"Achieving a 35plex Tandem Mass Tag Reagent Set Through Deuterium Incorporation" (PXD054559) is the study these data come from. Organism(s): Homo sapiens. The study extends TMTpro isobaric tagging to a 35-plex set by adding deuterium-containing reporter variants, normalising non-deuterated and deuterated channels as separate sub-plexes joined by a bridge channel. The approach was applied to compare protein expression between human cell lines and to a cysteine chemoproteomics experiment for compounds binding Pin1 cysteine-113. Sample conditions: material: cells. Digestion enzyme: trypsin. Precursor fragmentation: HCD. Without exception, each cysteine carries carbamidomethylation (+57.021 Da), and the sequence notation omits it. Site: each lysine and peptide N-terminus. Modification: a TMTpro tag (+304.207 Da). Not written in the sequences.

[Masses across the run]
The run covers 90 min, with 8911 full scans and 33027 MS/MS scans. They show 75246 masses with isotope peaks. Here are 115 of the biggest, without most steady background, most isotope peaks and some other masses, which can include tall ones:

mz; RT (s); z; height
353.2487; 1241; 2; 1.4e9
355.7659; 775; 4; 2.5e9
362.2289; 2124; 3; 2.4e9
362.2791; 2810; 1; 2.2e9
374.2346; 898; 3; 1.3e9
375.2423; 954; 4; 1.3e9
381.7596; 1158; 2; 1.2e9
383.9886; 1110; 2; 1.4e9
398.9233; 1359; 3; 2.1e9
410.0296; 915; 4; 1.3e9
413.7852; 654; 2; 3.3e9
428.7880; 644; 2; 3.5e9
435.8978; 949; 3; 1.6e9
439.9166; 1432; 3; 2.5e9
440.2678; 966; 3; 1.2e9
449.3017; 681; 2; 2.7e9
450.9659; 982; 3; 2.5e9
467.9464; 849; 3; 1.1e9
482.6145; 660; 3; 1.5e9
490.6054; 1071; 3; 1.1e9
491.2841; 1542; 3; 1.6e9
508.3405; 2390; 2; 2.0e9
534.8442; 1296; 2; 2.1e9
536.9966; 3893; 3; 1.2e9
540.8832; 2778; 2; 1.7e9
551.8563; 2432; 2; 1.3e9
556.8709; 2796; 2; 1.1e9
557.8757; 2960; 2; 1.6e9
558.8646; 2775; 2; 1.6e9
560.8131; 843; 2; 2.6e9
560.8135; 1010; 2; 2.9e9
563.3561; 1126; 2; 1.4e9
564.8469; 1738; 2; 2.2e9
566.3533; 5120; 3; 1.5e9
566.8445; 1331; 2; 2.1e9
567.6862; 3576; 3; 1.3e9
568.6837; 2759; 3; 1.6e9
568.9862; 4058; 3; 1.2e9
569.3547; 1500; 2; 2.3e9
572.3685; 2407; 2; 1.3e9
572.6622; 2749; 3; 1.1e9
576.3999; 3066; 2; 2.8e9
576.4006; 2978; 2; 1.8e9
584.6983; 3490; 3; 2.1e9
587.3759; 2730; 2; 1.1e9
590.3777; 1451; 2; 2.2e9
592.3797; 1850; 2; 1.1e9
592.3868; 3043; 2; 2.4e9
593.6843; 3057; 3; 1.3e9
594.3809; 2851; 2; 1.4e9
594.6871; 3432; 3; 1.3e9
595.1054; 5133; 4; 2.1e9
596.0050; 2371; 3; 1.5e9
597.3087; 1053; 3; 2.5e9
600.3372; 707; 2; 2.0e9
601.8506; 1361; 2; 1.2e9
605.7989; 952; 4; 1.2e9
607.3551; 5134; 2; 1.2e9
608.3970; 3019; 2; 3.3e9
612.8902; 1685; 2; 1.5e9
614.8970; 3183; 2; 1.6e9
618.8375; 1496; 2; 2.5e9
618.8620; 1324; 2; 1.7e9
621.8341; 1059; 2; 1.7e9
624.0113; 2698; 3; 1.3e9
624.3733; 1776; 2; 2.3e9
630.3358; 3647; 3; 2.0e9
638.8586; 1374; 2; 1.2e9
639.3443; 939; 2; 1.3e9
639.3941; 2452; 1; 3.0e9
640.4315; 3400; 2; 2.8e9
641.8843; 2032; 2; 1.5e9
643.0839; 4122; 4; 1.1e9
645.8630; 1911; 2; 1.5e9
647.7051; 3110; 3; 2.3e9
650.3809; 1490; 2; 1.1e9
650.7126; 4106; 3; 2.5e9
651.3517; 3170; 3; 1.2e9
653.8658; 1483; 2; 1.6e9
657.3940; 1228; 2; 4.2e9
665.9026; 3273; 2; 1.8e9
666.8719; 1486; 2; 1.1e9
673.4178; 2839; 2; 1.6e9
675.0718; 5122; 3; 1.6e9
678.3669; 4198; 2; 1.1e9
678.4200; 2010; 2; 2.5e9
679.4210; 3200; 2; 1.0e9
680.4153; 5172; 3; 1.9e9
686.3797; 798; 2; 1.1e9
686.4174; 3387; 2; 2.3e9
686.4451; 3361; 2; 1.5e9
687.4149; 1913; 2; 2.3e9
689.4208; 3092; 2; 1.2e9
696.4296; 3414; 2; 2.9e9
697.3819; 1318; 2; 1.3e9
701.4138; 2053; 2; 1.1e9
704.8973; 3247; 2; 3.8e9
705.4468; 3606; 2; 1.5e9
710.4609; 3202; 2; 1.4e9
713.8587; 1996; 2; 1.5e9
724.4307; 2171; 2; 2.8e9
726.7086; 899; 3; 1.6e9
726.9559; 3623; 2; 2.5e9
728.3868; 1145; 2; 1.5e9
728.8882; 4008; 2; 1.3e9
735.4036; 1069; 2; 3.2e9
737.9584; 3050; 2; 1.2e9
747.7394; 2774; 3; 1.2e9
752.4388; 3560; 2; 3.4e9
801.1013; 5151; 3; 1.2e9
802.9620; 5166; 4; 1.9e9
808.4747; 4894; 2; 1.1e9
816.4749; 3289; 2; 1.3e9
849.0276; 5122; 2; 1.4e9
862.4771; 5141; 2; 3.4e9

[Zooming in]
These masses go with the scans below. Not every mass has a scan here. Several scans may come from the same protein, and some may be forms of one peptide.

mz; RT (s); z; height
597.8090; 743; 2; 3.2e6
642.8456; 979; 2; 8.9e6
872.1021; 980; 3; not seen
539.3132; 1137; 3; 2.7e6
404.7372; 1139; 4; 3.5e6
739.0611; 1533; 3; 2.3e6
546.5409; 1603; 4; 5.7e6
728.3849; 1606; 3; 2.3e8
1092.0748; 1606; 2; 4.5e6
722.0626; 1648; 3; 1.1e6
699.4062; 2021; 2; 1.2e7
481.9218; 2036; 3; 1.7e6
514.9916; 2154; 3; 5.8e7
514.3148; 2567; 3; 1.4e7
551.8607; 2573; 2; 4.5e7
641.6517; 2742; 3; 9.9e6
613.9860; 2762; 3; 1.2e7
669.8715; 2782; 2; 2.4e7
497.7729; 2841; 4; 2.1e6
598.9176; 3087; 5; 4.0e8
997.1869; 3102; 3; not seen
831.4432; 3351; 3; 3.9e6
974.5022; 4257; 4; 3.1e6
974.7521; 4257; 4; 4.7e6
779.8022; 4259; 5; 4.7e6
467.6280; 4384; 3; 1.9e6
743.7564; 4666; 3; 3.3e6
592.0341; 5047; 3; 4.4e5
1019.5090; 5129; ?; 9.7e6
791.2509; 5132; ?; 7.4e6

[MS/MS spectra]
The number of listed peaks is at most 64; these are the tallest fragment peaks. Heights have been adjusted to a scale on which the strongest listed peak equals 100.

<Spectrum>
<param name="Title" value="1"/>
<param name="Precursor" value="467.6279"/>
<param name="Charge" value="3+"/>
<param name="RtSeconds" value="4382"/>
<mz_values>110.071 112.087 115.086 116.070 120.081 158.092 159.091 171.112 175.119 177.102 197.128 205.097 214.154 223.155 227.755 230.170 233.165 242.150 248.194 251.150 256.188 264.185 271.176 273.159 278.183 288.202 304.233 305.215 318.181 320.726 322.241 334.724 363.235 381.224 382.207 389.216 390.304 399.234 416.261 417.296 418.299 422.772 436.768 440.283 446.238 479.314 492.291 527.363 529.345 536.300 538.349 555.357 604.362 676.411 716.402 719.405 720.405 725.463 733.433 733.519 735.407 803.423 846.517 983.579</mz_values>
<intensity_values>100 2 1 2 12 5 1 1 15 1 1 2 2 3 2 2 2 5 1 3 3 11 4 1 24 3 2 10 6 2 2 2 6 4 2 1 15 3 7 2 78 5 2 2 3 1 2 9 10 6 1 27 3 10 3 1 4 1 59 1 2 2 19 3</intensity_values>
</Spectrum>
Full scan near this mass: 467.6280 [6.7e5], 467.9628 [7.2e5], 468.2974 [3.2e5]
Proposed sequence: LHLGFIQIR
Estimated probability: 0.99
From: Putative RNA-binding protein Luc7-like 1 (LUC7L, Q9NQ29)
Fragment matches: [(110.071, "imm. H"), (418.299, "b1"), (733.433, "y6"), (555.357, "b2"), (278.183, "b2 2+"), (846.517, "y7"), (175.119, "y1"), (390.304, "a1"), (120.081, "imm. F"), (676.411, "y5"), (305.215, "whole tag"), (529.345, "y4"), (527.363, "a2"), (416.261, "y3"), (318.181, "int(LGF)"), (363.235, "b4 2+"), (242.150, "int(IQ)"), (158.092, "y1-NH3"), (271.176, "y2-NH3"), (223.155, "int(HL-CO)"), (399.234, "y3-NH3"), (983.579, "y8"), (288.202, "y2"), (446.238, "int(GFIQ)"), (716.402, "y6-NH3"), (251.150, "int(HL)"), (205.097, "int(GF)"), (436.768, "b5 2+"), (334.724, "b3 2+"), (492.291, "y8 2+"), (214.154, "int(IQ-CO)"), (112.087, "imm. R-NH3"), (389.216, "int(FIQ)"), (177.102, "int(GF-CO)"), (171.112, "int(LG)"), (725.463, "b4")]

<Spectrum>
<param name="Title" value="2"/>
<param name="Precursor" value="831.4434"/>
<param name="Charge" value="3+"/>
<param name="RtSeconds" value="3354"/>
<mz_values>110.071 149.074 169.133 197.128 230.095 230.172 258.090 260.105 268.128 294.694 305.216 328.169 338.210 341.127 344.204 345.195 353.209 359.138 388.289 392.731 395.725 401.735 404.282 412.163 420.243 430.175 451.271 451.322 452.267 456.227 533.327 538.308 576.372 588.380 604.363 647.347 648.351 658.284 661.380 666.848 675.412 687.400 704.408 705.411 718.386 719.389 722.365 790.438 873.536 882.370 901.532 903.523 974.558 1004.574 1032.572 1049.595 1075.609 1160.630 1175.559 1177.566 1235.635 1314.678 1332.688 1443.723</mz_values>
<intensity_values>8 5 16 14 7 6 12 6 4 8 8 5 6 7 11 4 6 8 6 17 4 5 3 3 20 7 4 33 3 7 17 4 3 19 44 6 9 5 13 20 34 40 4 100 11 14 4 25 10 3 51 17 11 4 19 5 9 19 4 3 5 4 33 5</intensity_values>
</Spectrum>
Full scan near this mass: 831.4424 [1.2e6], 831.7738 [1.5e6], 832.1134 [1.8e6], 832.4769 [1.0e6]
Proposed sequence: DLATPVMQPCTALDSHK
Estimated probability: 0.99
From: Gamma-taxilin (TXLNG, Q9NUQ3)
Fragment matches: [(705.411, "b4"), (901.532, "b6"), (604.363, "b3"), (687.400, "b4-H2O"), (675.412, "y3"), (451.322, "y1"), (1332.688, "y9"), (790.438, "y4"), (420.243, "b1"), (666.848, "y9 2+"), (1032.572, "b7"), (588.380, "y2"), (1160.630, "b8"), (903.523, "y5"), (533.327, "b2"), (169.133, "int(PV-CO)"), (197.128, "int(PV)"), (258.090, "int(PC)"), (974.558, "y6"), (873.536, "a6"), (1075.609, "y7"), (305.216, "whole tag"), (110.071, "imm. H"), (359.138, "int(PCT)"), (294.694, "y2 2+"), (430.175, "int(PCTA)"), (341.127, "int(PCT-H2O)"), (456.227, "int(PVMQ)"), (230.095, "int(PC-CO)"), (260.105, "int(MQ)"), (338.210, "y3 2+"), (1235.635, "y8"), (658.284, "int(PCTALD)"), (328.169, "int(PVM)"), (1443.723, "y10-NH3"), (395.725, "y4 2+"), (1314.678, "y9-H2O"), (722.365, "y10-NH3 2+"), (538.308, "y7 2+"), (1004.574, "a7"), (452.267, "y5 2+"), (576.372, "a3")]

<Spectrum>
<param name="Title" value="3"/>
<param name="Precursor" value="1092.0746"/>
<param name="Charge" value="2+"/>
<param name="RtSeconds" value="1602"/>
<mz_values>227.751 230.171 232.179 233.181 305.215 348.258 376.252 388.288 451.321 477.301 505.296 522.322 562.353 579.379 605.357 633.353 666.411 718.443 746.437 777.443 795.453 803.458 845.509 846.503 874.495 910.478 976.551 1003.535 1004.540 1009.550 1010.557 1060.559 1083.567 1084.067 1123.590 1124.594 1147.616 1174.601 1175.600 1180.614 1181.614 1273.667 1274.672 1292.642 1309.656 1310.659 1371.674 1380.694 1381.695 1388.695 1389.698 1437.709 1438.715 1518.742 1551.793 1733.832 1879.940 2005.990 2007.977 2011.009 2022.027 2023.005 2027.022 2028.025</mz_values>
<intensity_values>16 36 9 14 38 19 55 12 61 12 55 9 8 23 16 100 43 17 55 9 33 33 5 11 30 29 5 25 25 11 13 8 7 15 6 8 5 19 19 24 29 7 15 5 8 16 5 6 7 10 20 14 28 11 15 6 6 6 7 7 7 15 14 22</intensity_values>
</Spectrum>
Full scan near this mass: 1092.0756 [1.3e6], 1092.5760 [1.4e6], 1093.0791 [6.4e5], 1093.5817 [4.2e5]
Proposed sequence: AEQLGAEGNVDESQK
Estimated probability: 0.99
From: Putative RNA-binding protein Luc7-like 1 (LUC7L, Q9NQ29)
Fragment matches: [(633.353, "b3"), (451.321, "y1"), (746.437, "b4"), (505.296, "b2"), (376.252, "b1"), (666.411, "y3"), (305.215, "whole tag"), (803.458, "b5"), (795.453, "y4"), (874.495, "b6"), (1181.614, "y8 iso1"), (910.478, "y5"), (1004.540, "b7 iso1"), (1003.535, "b7"), (1180.614, "y8"), (579.379, "y2"), (1175.600, "b9 iso1"), (1174.601, "b9"), (348.258, "a1"), (718.443, "a4"), (605.357, "a3"), (1084.067, "precursor-NH3 2+ iso1"), (1437.709, "y11"), (1010.557, "y6 iso1"), (477.301, "a2"), (846.503, "a6"), (1009.550, "y6"), (1388.695, "b11"), (777.443, "y4-H2O"), (562.353, "y2-NH3"), (1060.559, "b8"), (1124.594, "y7 iso1"), (1309.656, "y9"), (1273.667, "b10"), (1381.695, "y10 iso1"), (1083.567, "precursor-NH3 2+"), (1123.590, "y7"), (1380.694, "y10"), (1371.674, "b11-NH3")]

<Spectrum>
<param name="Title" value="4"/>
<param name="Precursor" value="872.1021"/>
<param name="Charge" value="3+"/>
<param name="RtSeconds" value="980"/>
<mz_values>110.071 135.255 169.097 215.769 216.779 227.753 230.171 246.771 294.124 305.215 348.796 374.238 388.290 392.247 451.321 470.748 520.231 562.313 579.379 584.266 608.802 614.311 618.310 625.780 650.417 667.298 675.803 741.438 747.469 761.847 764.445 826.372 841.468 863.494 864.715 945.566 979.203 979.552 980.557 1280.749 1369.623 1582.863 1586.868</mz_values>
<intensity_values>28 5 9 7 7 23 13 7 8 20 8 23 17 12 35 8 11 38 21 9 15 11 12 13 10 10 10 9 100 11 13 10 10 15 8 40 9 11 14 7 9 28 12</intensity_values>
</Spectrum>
Proposed sequence: unknown

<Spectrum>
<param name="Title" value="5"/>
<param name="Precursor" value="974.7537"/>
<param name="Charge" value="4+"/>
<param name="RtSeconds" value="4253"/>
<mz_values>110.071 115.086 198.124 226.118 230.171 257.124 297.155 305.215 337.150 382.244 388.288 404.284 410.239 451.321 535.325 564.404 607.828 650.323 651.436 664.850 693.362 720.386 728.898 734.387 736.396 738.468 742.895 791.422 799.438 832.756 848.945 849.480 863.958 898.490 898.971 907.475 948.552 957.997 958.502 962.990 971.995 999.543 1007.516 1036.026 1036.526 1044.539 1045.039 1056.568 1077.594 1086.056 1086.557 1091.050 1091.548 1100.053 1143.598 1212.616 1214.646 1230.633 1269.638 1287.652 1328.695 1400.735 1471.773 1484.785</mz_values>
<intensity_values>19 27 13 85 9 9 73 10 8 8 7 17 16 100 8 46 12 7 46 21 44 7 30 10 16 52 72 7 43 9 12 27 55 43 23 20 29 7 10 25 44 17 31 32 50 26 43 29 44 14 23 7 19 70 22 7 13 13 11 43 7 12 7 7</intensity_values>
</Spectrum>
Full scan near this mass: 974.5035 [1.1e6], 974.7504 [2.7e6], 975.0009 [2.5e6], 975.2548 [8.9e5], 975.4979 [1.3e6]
Proposed sequence: VMSNLVEHNGVLESEAGQPQALGSSGTCSSLK at M+1
Estimated probability: 0.99
From: Ribosomal RNA processing protein 1 homolog B (RRP1B, Q14684)
Fragment matches: [(451.321, "y1"), (226.118, "int(QP)"), (297.155, "int(PQA)"), (742.895, "b11 2+"), (1100.053, "b18 2+"), (863.958, "b13 2+"), (738.468, "y4"), (1036.526, "b17 2+ iso1"), (564.404, "y2"), (651.436, "y3"), (971.995, "b15 2+"), (1077.594, "b7"), (693.362, "b10 2+"), (898.490, "y5"), (799.438, "b12 2+"), (1287.652, "y10"), (1036.026, "b17 2+"), (1007.516, "b16 2+"), (948.552, "b6"), (1056.568, "y7"), (849.480, "b5"), (962.990, "b15-H2O 2+"), (1143.598, "y8"), (664.850, "b9 2+"), (907.475, "b14 2+"), (1091.548, "b18-NH3 2+"), (110.071, "imm. H"), (999.543, "y6"), (404.284, "b1"), (736.396, "b4"), (410.239, "int(PQAL)"), (1230.633, "y9"), (198.124, "int(QP-CO)"), (1214.646, "b8"), (1400.735, "y11"), (607.828, "b8 2+"), (848.945, "y14 2+"), (1269.638, "y10-H2O"), (305.215, "whole tag"), (734.387, "b11-NH3 2+"), (257.124, "int(AGQ)"), (535.325, "b2"), (1328.695, "b9"), (1212.616, "b20 2+"), (1091.050, "b18-H2O 2+"), (1484.785, "b11"), (1471.773, "y12"), (791.422, "y13-H2O 2+")]

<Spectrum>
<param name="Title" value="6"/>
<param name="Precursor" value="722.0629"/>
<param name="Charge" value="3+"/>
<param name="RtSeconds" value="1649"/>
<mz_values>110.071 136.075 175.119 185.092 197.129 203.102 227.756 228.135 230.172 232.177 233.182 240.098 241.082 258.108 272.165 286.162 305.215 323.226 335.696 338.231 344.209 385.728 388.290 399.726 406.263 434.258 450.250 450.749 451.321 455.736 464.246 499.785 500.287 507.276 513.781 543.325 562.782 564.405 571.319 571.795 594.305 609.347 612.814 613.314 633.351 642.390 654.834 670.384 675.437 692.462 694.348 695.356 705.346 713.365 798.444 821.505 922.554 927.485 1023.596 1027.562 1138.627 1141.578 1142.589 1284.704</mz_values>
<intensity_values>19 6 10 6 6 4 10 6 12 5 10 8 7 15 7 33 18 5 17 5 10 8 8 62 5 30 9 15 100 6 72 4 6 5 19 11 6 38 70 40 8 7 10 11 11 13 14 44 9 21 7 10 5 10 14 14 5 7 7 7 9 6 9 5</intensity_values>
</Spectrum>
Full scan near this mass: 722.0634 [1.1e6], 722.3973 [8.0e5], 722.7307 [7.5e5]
Proposed sequence: EHVQEVDTTEQLK
Estimated probability: 0.99
From: Myelin regulatory factor (MYRF, Q9Y2G1)
Fragment matches: [(451.321, "y1"), (464.246, "b5 2+"), (571.319, "b2"), (399.726, "b4 2+"), (670.384, "b3"), (564.405, "y2"), (286.162, "b2 2+"), (434.258, "b1"), (692.462, "y3"), (110.071, "imm. H"), (513.781, "b6 2+"), (305.215, "whole tag"), (335.696, "b3 2+"), (258.108, "int(QE)"), (821.505, "y4"), (798.444, "b4"), (642.390, "a3"), (613.314, "b8-H2O 2+ iso1"), (543.325, "a2"), (612.814, "b8-H2O 2+"), (675.437, "y3-NH3"), (1138.627, "y7"), (240.098, "int(QE-H2O)"), (927.485, "b5"), (1023.596, "y6"), (562.782, "b7-NH3 2+"), (455.736, "b5-NH3 2+"), (185.092, "int(TT-H2O)"), (228.135, "int(VQ)"), (1141.578, "b7"), (406.263, "a1"), (922.554, "y5"), (203.102, "int(TT)")]

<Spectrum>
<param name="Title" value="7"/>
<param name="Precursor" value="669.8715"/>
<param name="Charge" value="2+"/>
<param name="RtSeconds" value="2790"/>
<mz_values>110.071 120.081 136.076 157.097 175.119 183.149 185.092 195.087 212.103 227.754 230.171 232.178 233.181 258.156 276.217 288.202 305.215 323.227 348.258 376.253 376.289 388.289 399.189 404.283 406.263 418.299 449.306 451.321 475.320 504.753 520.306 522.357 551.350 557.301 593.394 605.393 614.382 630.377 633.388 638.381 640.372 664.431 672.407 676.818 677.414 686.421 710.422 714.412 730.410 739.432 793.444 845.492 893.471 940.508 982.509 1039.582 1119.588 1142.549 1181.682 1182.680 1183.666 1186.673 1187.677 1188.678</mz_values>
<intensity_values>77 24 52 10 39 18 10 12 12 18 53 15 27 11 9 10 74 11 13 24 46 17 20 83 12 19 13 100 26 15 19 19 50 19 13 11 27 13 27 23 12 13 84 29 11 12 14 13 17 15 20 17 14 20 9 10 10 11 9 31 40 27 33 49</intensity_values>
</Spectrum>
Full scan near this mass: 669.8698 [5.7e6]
Proposed sequence: none found

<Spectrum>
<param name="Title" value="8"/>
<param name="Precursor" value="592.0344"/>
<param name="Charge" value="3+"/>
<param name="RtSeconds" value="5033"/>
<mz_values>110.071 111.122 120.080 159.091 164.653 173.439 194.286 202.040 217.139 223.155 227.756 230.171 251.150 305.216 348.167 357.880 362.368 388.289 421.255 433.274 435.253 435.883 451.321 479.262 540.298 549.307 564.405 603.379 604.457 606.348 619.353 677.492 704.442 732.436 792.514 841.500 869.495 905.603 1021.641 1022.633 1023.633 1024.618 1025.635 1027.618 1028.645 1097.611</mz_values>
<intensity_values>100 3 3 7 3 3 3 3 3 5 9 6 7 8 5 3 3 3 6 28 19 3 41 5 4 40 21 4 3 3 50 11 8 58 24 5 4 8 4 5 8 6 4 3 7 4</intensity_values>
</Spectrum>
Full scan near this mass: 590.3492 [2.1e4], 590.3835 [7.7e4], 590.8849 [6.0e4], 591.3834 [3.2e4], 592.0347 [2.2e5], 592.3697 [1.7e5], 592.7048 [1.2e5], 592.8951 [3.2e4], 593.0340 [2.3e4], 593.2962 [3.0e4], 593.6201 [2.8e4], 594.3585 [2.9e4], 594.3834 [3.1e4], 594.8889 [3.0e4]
Proposed sequence: QWLHLDLIK
Estimated probability: 0.99
From: Spermidine synthase (SRM, P19623)
Fragment matches: [(110.071, "imm. H"), (732.436, "b3"), (619.353, "b2"), (451.321, "y1"), (549.307, "b6 2+"), (433.274, "b1"), (792.514, "y4"), (564.405, "y2"), (435.253, "b4 2+"), (677.492, "y3"), (704.442, "a3"), (905.603, "y5"), (305.216, "whole tag"), (159.091, "imm. W"), (251.150, "int(LH)"), (223.155, "int(LH-CO)"), (841.500, "a4"), (479.262, "int(LHLD)"), (1097.611, "b6"), (1025.635, "y6-NH3"), (540.298, "b6-H2O 2+"), (869.495, "b4")]

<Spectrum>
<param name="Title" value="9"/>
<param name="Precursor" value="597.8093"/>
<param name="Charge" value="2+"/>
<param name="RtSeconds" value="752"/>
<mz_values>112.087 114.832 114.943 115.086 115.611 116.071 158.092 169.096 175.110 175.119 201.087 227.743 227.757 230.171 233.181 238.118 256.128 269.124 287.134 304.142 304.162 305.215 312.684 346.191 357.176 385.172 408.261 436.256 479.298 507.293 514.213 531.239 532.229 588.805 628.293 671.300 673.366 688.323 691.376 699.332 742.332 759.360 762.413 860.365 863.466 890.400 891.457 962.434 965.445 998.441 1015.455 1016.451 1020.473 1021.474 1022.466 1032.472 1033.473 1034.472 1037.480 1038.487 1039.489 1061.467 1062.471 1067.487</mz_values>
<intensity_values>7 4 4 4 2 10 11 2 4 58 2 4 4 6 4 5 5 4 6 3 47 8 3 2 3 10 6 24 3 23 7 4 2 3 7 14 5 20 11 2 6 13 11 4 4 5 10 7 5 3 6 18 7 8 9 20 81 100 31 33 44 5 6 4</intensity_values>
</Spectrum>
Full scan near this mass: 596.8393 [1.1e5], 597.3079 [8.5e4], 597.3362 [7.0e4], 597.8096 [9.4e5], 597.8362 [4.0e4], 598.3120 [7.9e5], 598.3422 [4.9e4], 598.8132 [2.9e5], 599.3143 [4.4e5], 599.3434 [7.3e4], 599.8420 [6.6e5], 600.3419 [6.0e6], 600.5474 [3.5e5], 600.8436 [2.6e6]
Proposed sequence: MAPSAEER
Estimated probability: 0.99
From: Acyl-coenzyme A thioesterase 9, mitochondrial (ACOT9, Q9Y305)
Fragment matches: [(175.119, "y1"), (304.162, "y2"), (436.256, "b1"), (507.293, "b2"), (688.323, "y6"), (671.300, "y6-NH3"), (759.360, "y7"), (158.092, "y1-NH3"), (691.376, "b4"), (762.413, "b5"), (385.172, "int(PSAE)"), (891.457, "b6"), (305.215, "whole tag"), (514.213, "int(PSAEE)"), (112.087, "imm. R-NH3"), (408.261, "a1"), (287.134, "y2-NH3"), (742.332, "y7-NH3"), (238.118, "int(APS-H2O)"), (673.366, "b4-H2O"), (256.128, "int(APS)"), (863.466, "a6"), (479.298, "a2"), (588.805, "precursor-H2O 2+")]

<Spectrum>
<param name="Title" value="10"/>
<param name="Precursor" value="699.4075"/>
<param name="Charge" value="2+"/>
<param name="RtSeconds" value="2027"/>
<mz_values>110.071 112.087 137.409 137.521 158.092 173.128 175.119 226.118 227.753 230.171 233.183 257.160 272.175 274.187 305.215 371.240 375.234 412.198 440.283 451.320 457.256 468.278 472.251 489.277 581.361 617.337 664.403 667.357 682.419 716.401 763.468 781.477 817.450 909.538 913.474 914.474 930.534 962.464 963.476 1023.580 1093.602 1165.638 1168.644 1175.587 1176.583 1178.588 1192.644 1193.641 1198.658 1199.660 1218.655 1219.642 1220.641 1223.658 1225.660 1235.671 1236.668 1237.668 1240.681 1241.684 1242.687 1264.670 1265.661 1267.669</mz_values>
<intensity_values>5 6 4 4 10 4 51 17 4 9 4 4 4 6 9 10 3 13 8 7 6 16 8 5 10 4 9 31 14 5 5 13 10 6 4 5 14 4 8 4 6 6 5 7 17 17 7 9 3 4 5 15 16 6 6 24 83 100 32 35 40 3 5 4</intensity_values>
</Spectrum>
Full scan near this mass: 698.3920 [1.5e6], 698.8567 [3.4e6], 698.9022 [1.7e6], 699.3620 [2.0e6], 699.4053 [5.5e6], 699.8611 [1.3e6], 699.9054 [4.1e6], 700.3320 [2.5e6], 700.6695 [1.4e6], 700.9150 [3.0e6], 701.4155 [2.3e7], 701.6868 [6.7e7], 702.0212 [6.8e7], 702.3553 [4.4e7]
Proposed sequence: YLTVQNTVR
Estimated probability: 0.99
From: Acyl-coenzyme A thioesterase 9, mitochondrial (ACOT9, Q9Y305)
Fragment matches: [(175.119, "y1"), (468.278, "b1"), (930.534, "y8"), (781.477, "b4"), (158.092, "y1-NH3"), (581.361, "b2"), (817.450, "y7"), (305.215, "whole tag"), (664.403, "b3-H2O"), (440.283, "a1"), (472.251, "y4-NH3"), (909.538, "b5"), (457.256, "y8-NH3 2+"), (274.187, "y2"), (112.087, "imm. R-NH3"), (489.277, "y4"), (763.468, "b4-H2O"), (716.401, "y6"), (617.337, "y5"), (257.160, "y2-NH3"), (1023.580, "b6"), (375.234, "y3")]

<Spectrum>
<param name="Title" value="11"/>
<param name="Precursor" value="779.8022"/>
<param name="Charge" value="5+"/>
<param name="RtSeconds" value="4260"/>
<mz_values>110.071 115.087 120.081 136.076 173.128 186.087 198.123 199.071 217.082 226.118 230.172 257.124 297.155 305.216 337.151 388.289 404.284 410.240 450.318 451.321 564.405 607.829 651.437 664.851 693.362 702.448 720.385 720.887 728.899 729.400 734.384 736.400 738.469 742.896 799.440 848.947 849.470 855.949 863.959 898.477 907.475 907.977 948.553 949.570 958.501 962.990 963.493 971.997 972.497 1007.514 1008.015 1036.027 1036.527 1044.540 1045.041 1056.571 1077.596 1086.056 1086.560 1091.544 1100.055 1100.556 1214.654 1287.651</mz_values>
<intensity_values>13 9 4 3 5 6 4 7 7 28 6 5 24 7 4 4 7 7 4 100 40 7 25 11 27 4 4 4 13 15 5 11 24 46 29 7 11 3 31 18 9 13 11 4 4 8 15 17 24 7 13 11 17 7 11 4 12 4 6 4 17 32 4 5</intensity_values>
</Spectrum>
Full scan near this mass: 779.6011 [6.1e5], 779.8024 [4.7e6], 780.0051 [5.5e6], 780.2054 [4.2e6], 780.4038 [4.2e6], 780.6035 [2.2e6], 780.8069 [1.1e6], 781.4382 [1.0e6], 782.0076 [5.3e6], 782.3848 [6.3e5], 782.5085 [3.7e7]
Proposed sequence: VMSNLVEHNGVLESEAGQPQALGSSGTCSSLK
Estimated probability: 0.99
From: Ribosomal RNA processing protein 1 homolog B (RRP1B, Q14684)
Fragment matches: [(451.321, "y1"), (742.896, "b11 2+"), (564.405, "y2"), (1100.556, "b18 2+ iso1"), (863.959, "b13 2+"), (799.440, "b12 2+"), (226.118, "int(QP)"), (693.362, "b10 2+"), (651.437, "y3"), (297.155, "int(PQA)"), (738.469, "y4"), (972.497, "b15 2+ iso1"), (898.477, "b14-H2O 2+"), (1100.055, "b18 2+"), (1036.527, "b17 2+ iso1"), (971.997, "b15 2+"), (963.493, "b15-NH3 2+"), (1008.015, "b16 2+ iso1"), (907.977, "b14 2+ iso1"), (110.071, "imm. H"), (1077.596, "b7"), (736.400, "b4"), (1036.027, "b17 2+"), (948.553, "b6"), (664.851, "b9 2+"), (907.475, "b14 2+"), (962.990, "b15-H2O 2+"), (410.240, "int(PQAL)"), (404.284, "b1"), (607.829, "b8 2+"), (848.947, "y14 2+"), (199.071, "int(ES-H2O)"), (1007.514, "b16 2+"), (217.082, "int(ES)"), (305.216, "whole tag"), (186.087, "int(GQ)"), (257.124, "int(AGQ)"), (734.384, "b11-NH3 2+"), (1287.651, "y10"), (1091.544, "b18-NH3 2+"), (1214.654, "b8"), (198.123, "int(QP-CO)"), (1056.571, "y7")]

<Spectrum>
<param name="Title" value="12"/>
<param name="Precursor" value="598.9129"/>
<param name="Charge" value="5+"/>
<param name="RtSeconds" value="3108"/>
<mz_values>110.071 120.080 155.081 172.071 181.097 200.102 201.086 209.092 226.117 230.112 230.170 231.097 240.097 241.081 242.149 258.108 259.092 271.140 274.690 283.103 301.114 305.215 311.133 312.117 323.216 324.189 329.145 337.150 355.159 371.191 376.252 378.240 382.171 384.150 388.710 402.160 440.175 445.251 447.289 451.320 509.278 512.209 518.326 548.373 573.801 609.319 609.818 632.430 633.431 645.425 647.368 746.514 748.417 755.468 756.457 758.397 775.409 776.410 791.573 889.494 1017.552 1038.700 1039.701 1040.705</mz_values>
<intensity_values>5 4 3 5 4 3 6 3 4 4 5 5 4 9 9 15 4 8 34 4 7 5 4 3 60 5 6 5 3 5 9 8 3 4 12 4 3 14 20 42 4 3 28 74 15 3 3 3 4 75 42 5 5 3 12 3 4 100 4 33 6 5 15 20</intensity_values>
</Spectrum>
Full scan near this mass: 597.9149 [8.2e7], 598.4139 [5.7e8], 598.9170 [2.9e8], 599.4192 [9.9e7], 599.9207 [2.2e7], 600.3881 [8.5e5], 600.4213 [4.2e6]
Proposed sequence: AAAEELQEAAGAGDGATENGVQPPK at M+1
Estimated probability: 0.70
Competing matches: AAAEELQEAAGAGDGATEN[Deamidated]GVQPPK (0.15)
A deamidated peptide is hard to tell from a heavier isotope of the unmodified one.
From: Ribosome production factor 1 (RPF1, Q9H9Y2)
Fragment matches under the best match: [(776.410, "b5"), (645.425, "y3"), (548.373, "y2"), (323.216, "y3 2+"), (647.368, "b4"), (451.320, "y1"), (274.690, "y2 2+"), (889.494, "b6"), (518.326, "b3"), (447.289, "b2"), (258.108, "int(QE)"), (756.457, "y4-NH3"), (242.149, "int(LQ)"), (241.081, "int(EE-H2O)"), (376.252, "b1"), (271.140, "int(NGV)"), (301.114, "int(ENG)"), (329.145, "int(QEA)"), (1017.552, "b7"), (201.086, "int(AE)"), (172.071, "int(NG)"), (748.417, "a5"), (305.215, "whole tag"), (371.191, "int(ELQ)"), (231.097, "int(TE)"), (230.112, "int(GAT)"), (226.117, "int(QP)"), (311.133, "int(QEA-H2O)"), (240.097, "int(QE-H2O)"), (402.160, "int(TENG)"), (283.103, "int(ENG-H2O)"), (259.092, "int(EE)"), (200.102, "int(AAG)"), (758.397, "b5-H2O")]

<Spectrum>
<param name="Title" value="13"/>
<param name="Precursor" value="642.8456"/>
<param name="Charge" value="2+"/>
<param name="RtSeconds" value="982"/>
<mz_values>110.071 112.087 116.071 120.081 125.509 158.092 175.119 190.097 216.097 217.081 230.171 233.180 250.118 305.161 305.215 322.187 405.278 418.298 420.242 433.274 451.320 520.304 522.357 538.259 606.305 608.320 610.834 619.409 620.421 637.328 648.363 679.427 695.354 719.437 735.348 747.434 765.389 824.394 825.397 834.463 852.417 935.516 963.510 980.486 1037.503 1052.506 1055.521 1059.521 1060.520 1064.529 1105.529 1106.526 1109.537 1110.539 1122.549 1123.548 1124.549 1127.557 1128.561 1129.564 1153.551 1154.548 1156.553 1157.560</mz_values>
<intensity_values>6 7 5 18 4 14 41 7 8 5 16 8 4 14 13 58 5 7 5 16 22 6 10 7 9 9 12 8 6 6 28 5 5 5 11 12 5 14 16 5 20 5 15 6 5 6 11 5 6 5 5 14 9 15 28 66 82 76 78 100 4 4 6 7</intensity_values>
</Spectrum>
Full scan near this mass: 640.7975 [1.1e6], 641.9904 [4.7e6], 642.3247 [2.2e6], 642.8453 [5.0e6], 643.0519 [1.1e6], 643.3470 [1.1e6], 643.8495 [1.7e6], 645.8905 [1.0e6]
Proposed sequence: QSQVSEFR
Estimated probability: 0.99
From: Genetic suppressor element 1 (GSE1, Q14687)
Fragment matches: [(322.187, "y2"), (175.119, "y1"), (648.363, "b3"), (852.417, "y7"), (120.081, "imm. F"), (433.274, "b1"), (963.510, "b6"), (305.161, "y2-NH3"), (158.092, "y1-NH3"), (305.215, "whole tag"), (747.434, "b4"), (538.259, "y4"), (112.087, "imm. R-NH3"), (520.304, "b2"), (637.328, "y5"), (765.389, "y6"), (405.278, "a1"), (719.437, "a4"), (834.463, "b5"), (935.516, "a6")]

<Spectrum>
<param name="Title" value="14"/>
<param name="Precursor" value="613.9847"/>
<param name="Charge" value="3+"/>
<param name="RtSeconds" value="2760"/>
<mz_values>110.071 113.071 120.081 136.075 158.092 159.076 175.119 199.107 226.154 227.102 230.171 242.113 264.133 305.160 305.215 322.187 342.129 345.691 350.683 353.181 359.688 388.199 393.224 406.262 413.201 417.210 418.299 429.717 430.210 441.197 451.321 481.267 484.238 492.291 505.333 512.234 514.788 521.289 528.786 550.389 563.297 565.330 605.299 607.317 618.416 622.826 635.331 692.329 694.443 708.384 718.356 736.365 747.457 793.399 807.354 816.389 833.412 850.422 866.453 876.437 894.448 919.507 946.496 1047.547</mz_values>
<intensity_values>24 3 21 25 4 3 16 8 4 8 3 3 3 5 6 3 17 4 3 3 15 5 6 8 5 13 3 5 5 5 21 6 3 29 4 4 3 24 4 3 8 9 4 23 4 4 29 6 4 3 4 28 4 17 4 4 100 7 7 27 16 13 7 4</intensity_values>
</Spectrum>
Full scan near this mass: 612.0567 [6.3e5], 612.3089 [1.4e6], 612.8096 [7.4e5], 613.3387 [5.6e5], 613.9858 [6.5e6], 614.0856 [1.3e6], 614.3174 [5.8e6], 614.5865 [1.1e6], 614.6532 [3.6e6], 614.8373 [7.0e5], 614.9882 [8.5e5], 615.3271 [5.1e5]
Proposed sequence: TDNTGTLPEDVAFR
Estimated probability: 0.99
From: Acyl-coenzyme A diphosphatase NUDT19 (NUDT19, A8MXV4)
Fragment matches: [(833.412, "y7"), (492.291, "y4"), (635.331, "b3"), (736.365, "y6"), (876.437, "b6-H2O"), (521.289, "b2"), (607.317, "y5"), (120.081, "imm. F"), (793.399, "b5"), (342.129, "int(PED)"), (894.448, "b6"), (175.119, "y1"), (417.210, "y7 2+"), (199.107, "int(PE-CO)"), (406.262, "b1"), (227.102, "int(PE)"), (866.453, "a6"), (946.496, "y8"), (393.224, "y3"), (305.215, "whole tag"), (441.197, "int(PEDV)"), (305.160, "y2-NH3"), (816.389, "y7-NH3"), (512.234, "int(PEDVA)"), (1047.547, "y9"), (158.092, "y1-NH3"), (322.187, "y2"), (159.076, "int(TG)")]

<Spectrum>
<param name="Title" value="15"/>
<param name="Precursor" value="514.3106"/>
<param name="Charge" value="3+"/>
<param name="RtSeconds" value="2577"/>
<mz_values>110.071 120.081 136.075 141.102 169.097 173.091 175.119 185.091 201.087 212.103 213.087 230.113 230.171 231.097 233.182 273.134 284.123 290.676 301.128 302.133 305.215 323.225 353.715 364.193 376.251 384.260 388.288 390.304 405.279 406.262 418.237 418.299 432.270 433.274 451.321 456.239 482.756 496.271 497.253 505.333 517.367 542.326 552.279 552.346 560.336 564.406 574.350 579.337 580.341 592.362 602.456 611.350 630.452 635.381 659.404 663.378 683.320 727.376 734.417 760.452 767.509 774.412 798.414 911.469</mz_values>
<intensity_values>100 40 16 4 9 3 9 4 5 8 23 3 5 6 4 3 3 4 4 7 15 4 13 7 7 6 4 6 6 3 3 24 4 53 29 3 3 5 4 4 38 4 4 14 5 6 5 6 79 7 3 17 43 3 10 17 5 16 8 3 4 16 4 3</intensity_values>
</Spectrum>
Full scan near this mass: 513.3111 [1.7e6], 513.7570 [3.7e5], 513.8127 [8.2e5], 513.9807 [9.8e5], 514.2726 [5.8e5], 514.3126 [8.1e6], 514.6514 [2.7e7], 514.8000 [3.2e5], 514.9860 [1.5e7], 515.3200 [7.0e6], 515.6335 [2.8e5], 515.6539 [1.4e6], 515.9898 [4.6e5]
Proposed sequence: LVLHYCK
Estimated probability: 0.99
From: Ubiquitin-like protein ATG12 (ATG12, O94817)
Fragment matches: [(110.071, "imm. H"), (630.452, "b3"), (517.367, "b2"), (451.321, "y1"), (418.299, "b1"), (611.350, "y2"), (136.075, "imm. Y"), (774.412, "y3"), (305.215, "whole tag"), (390.304, "a1"), (384.260, "b4 2+"), (767.509, "b4"), (602.456, "a3"), (456.239, "y4 2+"), (911.469, "y4")]

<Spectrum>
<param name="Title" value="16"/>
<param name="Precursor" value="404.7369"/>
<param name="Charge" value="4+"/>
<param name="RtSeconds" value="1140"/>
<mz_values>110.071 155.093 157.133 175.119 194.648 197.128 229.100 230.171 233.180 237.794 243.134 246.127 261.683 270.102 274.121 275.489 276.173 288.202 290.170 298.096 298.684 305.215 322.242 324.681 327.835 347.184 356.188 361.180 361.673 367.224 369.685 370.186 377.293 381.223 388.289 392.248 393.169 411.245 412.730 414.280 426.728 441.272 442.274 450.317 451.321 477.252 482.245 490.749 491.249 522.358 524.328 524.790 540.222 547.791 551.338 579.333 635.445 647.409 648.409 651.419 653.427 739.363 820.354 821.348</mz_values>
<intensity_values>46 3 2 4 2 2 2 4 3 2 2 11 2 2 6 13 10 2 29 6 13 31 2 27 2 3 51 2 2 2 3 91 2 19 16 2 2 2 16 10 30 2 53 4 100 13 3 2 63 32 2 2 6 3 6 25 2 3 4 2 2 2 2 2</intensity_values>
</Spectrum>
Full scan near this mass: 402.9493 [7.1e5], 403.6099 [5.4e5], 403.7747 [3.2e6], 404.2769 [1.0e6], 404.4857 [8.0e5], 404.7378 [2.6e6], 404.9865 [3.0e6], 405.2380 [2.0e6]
Proposed sequence: HHCLELAK
Estimated probability: 0.99
From: Nuclear pore complex protein Nup107 (NUP107, P57740)
Fragment matches: [(451.321, "y1"), (370.186, "b3 2+"), (491.249, "b5 2+"), (442.274, "b1"), (110.071, "imm. H"), (522.358, "y2"), (305.215, "whole tag"), (426.728, "b4 2+"), (290.170, "b2 2+"), (579.333, "b2"), (246.127, "int(CL-CO)"), (414.280, "a1"), (551.338, "a2"), (298.096, "int(HC)"), (540.222, "int(HCLE)"), (274.121, "int(CL)"), (547.791, "b6 2+"), (482.245, "b5-H2O 2+"), (261.683, "y2 2+"), (327.835, "b5 3+"), (243.134, "int(LE)"), (635.445, "y3"), (270.102, "int(HC-CO)"), (739.363, "b3"), (361.180, "b3-H2O 2+")]

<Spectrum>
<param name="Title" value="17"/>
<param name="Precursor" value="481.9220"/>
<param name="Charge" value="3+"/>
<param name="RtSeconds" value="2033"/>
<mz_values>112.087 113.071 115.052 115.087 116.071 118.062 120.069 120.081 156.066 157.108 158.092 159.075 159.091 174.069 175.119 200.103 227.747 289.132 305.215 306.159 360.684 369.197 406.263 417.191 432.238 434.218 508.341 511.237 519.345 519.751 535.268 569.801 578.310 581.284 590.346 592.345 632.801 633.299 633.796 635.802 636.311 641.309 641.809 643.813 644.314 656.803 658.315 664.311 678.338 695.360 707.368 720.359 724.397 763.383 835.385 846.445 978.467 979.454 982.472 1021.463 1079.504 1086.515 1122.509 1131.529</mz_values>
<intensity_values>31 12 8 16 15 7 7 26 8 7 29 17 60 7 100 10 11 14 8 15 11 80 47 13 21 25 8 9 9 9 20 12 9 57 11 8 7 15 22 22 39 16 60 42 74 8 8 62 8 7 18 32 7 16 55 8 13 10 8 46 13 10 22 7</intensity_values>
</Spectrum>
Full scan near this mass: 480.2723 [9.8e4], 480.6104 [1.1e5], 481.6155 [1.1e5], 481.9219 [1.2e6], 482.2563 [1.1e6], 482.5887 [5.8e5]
Proposed sequence: TWDRFQMR
Estimated probability: 0.99
From: Small ribosomal subunit protein uS10 (RPS20, P60866)
Fragment matches: [(175.119, "y1"), (369.197, "y5 2+"), (159.091, "imm. W"), (581.284, "y4"), (835.385, "y6-NH3"), (406.263, "b1"), (1021.463, "y7-NH3"), (720.359, "y5-NH3"), (112.087, "imm. R-NH3"), (158.092, "y1-NH3"), (120.081, "imm. F"), (434.218, "y3"), (432.238, "b4 2+"), (707.368, "b3"), (306.159, "y2"), (289.132, "y2-NH3"), (417.191, "y3-NH3"), (569.801, "b6 2+"), (360.684, "y5-NH3 2+"), (519.751, "y7 2+"), (511.237, "y7-NH3 2+"), (846.445, "b4-NH3"), (305.215, "whole tag"), (592.345, "b2"), (157.108, "y1-H2O")]

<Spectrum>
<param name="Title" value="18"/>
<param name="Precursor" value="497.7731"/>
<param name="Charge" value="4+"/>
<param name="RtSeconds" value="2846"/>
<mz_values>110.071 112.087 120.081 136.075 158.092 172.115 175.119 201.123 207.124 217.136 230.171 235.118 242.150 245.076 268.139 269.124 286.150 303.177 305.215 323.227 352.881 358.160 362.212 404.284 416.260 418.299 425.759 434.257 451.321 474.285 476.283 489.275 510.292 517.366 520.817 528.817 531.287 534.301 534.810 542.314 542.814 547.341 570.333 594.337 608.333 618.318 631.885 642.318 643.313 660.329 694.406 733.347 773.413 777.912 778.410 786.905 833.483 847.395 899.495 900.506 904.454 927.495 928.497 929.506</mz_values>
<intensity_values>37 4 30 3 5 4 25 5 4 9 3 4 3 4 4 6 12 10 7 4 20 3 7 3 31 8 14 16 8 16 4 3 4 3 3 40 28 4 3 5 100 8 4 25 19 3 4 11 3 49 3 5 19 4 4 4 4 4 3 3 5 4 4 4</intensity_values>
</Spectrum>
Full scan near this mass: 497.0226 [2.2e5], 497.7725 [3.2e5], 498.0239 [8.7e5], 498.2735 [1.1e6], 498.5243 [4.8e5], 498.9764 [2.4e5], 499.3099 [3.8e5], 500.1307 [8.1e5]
Proposed sequence: ELFRPHMIEDIQR
Estimated probability: 0.99
From: Caspase-9 (CASP9, P55211)
Fragment matches: [(542.814, "b6 2+"), (660.329, "y5"), (110.071, "imm. H"), (416.260, "y3"), (120.081, "imm. F"), (531.287, "y4"), (175.119, "y1"), (773.413, "y6"), (608.333, "b7 2+"), (434.257, "b1"), (474.285, "b5 2+"), (425.759, "b4 2+"), (286.150, "y2-NH3"), (642.318, "y5-H2O"), (303.177, "y2"), (547.341, "b2"), (305.215, "whole tag"), (362.212, "b6 3+"), (904.454, "y7"), (158.092, "y1-NH3"), (112.087, "imm. R-NH3"), (786.905, "b10 2+"), (778.410, "y12 2+ iso1"), (235.118, "int(PH)"), (207.124, "int(PH-CO)"), (534.301, "b6-NH3 2+"), (833.483, "b4-NH3"), (245.076, "int(ED)"), (777.912, "y12 2+"), (694.406, "b3"), (358.160, "int(IED)"), (242.150, "int(IQ)")]

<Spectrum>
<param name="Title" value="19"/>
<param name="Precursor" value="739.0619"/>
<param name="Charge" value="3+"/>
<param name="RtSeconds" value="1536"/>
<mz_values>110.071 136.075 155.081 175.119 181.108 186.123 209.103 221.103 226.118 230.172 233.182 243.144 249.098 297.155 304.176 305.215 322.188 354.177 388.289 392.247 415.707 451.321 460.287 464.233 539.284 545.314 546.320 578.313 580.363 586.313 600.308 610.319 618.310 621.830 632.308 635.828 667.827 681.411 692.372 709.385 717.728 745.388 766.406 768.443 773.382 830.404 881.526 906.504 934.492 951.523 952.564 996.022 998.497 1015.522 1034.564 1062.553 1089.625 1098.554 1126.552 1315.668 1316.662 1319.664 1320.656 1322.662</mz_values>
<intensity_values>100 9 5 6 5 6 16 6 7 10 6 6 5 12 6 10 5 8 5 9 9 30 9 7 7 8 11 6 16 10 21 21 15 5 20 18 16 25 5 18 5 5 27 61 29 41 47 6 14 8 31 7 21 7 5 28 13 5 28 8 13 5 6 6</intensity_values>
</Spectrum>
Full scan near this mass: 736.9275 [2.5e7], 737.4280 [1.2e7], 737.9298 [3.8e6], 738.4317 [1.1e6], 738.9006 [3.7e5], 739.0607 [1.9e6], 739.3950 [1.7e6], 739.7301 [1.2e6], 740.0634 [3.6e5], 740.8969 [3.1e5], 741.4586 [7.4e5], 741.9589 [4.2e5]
Proposed sequence: SM[Oxidation]AYGPAQHAISTEK
Estimated probability: 0.99
From: 14 kDa phosphohistidine phosphatase (PHPT1, Q9NRX4)
Fragment matches: [(110.071, "imm. H"), (768.443, "y4"), (881.526, "y5"), (830.404, "b5"), (952.564, "y6"), (451.321, "y1"), (773.382, "b4"), (1126.552, "b8"), (1062.553, "b8-CH4SO"), (766.406, "b5-CH4SO"), (681.411, "y3"), (610.319, "b3"), (998.497, "b7"), (632.308, "b9 2+"), (709.385, "b4-CH4SO"), (580.363, "y2"), (667.827, "b10 2+"), (209.103, "int(HA)"), (934.492, "b7-CH4SO"), (1089.625, "y7"), (297.155, "int(PAQ)"), (546.320, "b3-CH4SO"), (305.215, "whole tag"), (392.247, "b1"), (136.075, "imm. Y"), (354.177, "int(GPAQ)"), (545.314, "y7 2+"), (226.118, "int(GPA)"), (539.284, "b2"), (181.108, "int(HA-CO)"), (717.728, "precursor-CH4SO 3+"), (745.388, "a4"), (322.188, "int(HAI)"), (155.081, "int(GP)"), (1098.554, "a8")]

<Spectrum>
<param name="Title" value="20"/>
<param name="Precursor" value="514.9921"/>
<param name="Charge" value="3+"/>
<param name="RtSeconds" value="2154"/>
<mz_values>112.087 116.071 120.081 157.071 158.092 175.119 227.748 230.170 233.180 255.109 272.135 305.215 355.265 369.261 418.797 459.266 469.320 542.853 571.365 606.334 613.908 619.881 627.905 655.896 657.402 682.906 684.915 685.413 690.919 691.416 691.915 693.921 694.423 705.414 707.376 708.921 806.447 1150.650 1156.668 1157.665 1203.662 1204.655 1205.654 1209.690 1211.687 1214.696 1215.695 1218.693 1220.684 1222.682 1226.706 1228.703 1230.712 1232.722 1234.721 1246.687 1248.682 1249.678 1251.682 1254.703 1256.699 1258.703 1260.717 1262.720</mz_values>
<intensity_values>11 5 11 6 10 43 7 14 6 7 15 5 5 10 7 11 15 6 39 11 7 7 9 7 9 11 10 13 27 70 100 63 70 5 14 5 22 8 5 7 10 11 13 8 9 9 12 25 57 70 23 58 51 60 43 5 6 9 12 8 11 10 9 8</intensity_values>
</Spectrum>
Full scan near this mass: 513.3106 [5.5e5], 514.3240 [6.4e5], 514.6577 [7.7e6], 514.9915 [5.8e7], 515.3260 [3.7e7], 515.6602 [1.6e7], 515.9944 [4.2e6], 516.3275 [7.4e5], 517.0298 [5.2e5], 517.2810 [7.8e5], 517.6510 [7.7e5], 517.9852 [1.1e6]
Proposed sequence: KVTFGLNR
Estimated probability: 0.99
From: Ribosomal RNA processing protein 1 homolog B (RRP1B, Q14684)
Fragment matches: [(175.119, "y1"), (571.365, "b5 2+"), (806.447, "y7"), (469.320, "b3 2+"), (272.135, "y2-NH3"), (707.376, "y6"), (606.334, "y5"), (112.087, "imm. R-NH3"), (120.081, "imm. F"), (459.266, "y4"), (369.261, "b1 2+"), (158.092, "y1-NH3"), (627.905, "b6 2+"), (418.797, "b2 2+"), (542.853, "b4 2+"), (305.215, "whole tag")]

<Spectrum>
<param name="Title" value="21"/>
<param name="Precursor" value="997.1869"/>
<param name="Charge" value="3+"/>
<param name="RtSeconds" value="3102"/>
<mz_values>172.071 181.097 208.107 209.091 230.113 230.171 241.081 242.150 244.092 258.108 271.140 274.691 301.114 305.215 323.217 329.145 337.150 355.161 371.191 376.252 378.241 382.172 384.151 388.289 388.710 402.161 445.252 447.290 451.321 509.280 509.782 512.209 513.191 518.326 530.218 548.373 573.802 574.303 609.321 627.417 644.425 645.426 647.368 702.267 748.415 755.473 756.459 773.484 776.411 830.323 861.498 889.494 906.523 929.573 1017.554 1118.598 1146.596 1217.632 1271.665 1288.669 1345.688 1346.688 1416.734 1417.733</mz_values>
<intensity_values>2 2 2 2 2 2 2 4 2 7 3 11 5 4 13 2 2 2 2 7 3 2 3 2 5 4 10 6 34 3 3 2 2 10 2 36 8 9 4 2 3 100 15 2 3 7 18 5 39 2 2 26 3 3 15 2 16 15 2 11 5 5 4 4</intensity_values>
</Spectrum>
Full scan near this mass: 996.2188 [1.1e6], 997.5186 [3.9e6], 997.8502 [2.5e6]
Proposed sequence: AAAEELQEAAGAGDGATENGVQPPK
Estimated probability: 0.99
From: Ribosome production factor 1 (RPF1, Q9H9Y2)
Fragment matches: [(645.426, "y3"), (776.411, "b5"), (548.373, "y2"), (451.321, "y1"), (889.494, "b6"), (756.459, "y4-NH3"), (1146.596, "b8"), (647.368, "b4"), (1017.554, "b7"), (1217.632, "b9"), (323.217, "y3 2+"), (1288.669, "b10"), (274.691, "y2 2+"), (518.326, "b3"), (755.473, "y4-H2O"), (376.252, "b1"), (258.108, "int(QE)"), (447.290, "b2"), (1346.688, "b11 iso1"), (1345.688, "b11"), (773.484, "y4"), (301.114, "int(ENG)"), (1417.733, "b12 iso1"), (1416.734, "b12"), (305.215, "whole tag"), (242.150, "int(LQ)"), (402.161, "int(TENG)"), (271.140, "int(NGV)"), (929.573, "y6"), (748.415, "a5"), (627.417, "y3-H2O"), (1118.598, "a8"), (861.498, "a6"), (244.092, "int(EN)"), (172.071, "int(NG)"), (371.191, "int(ELQ)"), (230.113, "int(GAT)"), (329.145, "int(QEA)")]

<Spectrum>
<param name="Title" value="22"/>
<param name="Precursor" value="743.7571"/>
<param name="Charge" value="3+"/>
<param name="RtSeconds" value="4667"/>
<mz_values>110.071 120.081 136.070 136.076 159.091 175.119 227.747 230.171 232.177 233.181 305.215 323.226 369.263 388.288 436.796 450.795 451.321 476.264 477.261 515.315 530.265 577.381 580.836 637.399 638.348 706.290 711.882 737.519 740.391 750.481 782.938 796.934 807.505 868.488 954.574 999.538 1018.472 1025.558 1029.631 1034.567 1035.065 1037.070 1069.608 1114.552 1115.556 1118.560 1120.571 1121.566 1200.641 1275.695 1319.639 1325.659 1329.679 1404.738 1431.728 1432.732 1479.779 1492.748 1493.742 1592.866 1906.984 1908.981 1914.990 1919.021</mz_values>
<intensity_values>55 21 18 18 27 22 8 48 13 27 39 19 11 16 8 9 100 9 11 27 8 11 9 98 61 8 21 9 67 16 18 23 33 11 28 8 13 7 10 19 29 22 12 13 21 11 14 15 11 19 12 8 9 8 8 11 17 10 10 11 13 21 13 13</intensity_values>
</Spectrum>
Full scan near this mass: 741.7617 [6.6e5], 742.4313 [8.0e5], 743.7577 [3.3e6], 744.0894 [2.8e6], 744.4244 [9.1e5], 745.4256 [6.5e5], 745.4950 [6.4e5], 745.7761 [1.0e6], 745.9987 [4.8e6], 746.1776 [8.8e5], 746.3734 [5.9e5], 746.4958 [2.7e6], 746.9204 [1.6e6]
Proposed sequence: KYEMDFGIWK
Estimated probability: 0.99
From: Nuclear pore complex protein Nup107 (NUP107, P57740)
Fragment matches: [(451.321, "y1"), (637.399, "y2"), (740.391, "b7 2+"), (638.348, "b5 2+"), (305.215, "whole tag"), (807.505, "y4"), (954.574, "y5"), (515.315, "b3 2+"), (159.091, "imm. W"), (796.934, "b8 2+"), (120.081, "imm. F"), (711.882, "b6 2+"), (1275.695, "b5"), (136.076, "imm. Y"), (1479.779, "b7"), (750.481, "y3"), (1069.608, "y6"), (1592.866, "b8"), (1200.641, "y7"), (369.263, "b1 2+"), (1029.631, "b3"), (1493.742, "y9 iso1"), (1492.748, "y9"), (1329.679, "y8"), (737.519, "b1"), (580.836, "b4 2+"), (450.795, "b2 2+"), (1404.738, "b6-H2O")]

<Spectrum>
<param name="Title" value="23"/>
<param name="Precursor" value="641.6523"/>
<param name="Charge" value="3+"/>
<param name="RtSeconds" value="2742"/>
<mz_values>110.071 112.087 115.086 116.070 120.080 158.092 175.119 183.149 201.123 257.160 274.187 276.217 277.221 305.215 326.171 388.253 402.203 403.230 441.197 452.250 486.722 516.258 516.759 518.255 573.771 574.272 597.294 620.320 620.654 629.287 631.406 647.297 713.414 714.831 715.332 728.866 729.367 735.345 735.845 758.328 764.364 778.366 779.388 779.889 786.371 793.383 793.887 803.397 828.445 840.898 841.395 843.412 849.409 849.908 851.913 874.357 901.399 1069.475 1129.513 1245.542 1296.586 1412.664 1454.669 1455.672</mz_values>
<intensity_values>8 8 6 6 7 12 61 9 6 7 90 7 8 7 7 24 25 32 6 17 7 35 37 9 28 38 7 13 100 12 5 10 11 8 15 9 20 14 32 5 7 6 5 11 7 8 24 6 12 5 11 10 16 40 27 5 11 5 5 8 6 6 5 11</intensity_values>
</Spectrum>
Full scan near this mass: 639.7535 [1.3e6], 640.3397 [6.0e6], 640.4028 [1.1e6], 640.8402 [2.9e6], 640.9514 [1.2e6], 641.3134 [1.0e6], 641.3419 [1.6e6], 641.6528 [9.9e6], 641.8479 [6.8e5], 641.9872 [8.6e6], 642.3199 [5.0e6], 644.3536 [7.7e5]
Proposed sequence: M[Oxidation]PLDDLDREDEVR
Estimated probability: 0.99
From: Nuclear pore complex protein Nup107 (NUP107, P57740)
Fragment matches: [(274.187, "y2"), (175.119, "y1"), (574.272, "y9 2+ iso1"), (516.759, "y8 2+ iso1"), (516.258, "y8 2+"), (403.230, "y3"), (573.771, "y9 2+"), (402.203, "y6 2+"), (452.250, "b1"), (620.320, "precursor-CH4SO 3+"), (828.445, "b5-CH4SO"), (158.092, "y1-NH3"), (629.287, "y5-H2O"), (901.399, "y7-NH3"), (713.414, "b4-CH4SO"), (647.297, "y5"), (518.255, "y4"), (112.087, "imm. R-NH3"), (326.171, "int(PLD)"), (257.160, "y2-NH3"), (786.371, "y6-NH3"), (305.215, "whole tag"), (441.197, "int(PLDD)"), (803.397, "y6"), (1129.513, "y9-NH3"), (1454.669, "y12-NH3")]

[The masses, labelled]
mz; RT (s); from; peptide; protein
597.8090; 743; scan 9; MAPSAEER; ACOT9
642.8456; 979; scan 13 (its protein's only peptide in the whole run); QSQVSEFR; GSE1 (rests on one peptide)
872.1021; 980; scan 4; unassigned; -
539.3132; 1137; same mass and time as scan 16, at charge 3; HHCLELAK; NUP107
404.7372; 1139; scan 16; HHCLELAK; NUP107
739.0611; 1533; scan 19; SM[Oxidation]AYGPAQHAISTEK; PHPT1
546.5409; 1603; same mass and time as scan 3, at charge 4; AEQLGAEGNVDESQK; LUC7L
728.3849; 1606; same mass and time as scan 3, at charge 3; AEQLGAEGNVDESQK; LUC7L
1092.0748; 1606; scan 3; AEQLGAEGNVDESQK; LUC7L
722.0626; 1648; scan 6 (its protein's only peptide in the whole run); EHVQEVDTTEQLK; MYRF (rests on one peptide)
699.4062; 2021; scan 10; YLTVQNTVR; ACOT9
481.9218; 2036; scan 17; TWDRFQMR; RPS20
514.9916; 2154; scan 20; KVTFGLNR; RRP1B
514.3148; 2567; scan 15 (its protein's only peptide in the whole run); LVLHYCK; ATG12 (rests on one peptide)
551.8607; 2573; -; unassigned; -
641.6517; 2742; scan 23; M[Oxidation]PLDDLDREDEVR; NUP107
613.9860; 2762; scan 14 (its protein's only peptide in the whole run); TDNTGTLPEDVAFR; NUDT19 (rests on one peptide)
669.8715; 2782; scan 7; unassigned; -
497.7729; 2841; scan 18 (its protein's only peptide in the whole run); ELFRPHMIEDIQR; CASP9 (rests on one peptide)
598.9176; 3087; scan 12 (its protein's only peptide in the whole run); AAAEELQEAAGAGDGATENGVQPPK at M+1 (uncertain); RPF1 (rests on one peptide)
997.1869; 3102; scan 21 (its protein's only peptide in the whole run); AAAEELQEAAGAGDGATENGVQPPK; RPF1 (rests on one peptide)
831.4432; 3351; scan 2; DLATPVMQPCTALDSHK; TXLNG
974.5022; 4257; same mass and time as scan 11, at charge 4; VMSNLVEHNGVLESEAGQPQALGSSGTCSSLK; RRP1B
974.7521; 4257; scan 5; VMSNLVEHNGVLESEAGQPQALGSSGTCSSLK at M+1; RRP1B
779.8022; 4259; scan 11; VMSNLVEHNGVLESEAGQPQALGSSGTCSSLK; RRP1B
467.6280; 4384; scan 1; LHLGFIQIR; LUC7L
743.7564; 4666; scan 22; KYEMDFGIWK; NUP107
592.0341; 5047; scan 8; QWLHLDLIK; SRM
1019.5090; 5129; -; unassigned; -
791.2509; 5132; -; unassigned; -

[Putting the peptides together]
- Scans 1 and 3: 2 peptides of Putative RNA-binding protein Luc7-like 1 (LUC7L, Q9NQ29). These scans cover residues 140-154 and 214-222 of its 371 residues.
- Scans 5, 11 and 20: 2 peptides of Ribosomal RNA processing protein 1 homolog B (RRP1B, Q14684). These scans cover residues 601-632 and 683-690 of its 758 residues.
- Scans 9 and 10: 2 peptides of Acyl-coenzyme A thioesterase 9, mitochondrial (ACOT9, Q9Y305). These scans cover residues 104-112 and 251-258 of its 439 residues.
- Scans 16, 22 and 23: 3 peptides of Nuclear pore complex protein Nup107 (NUP107, P57740). These scans cover residues 333-345, 619-626 and 794-803 of its 925 residues.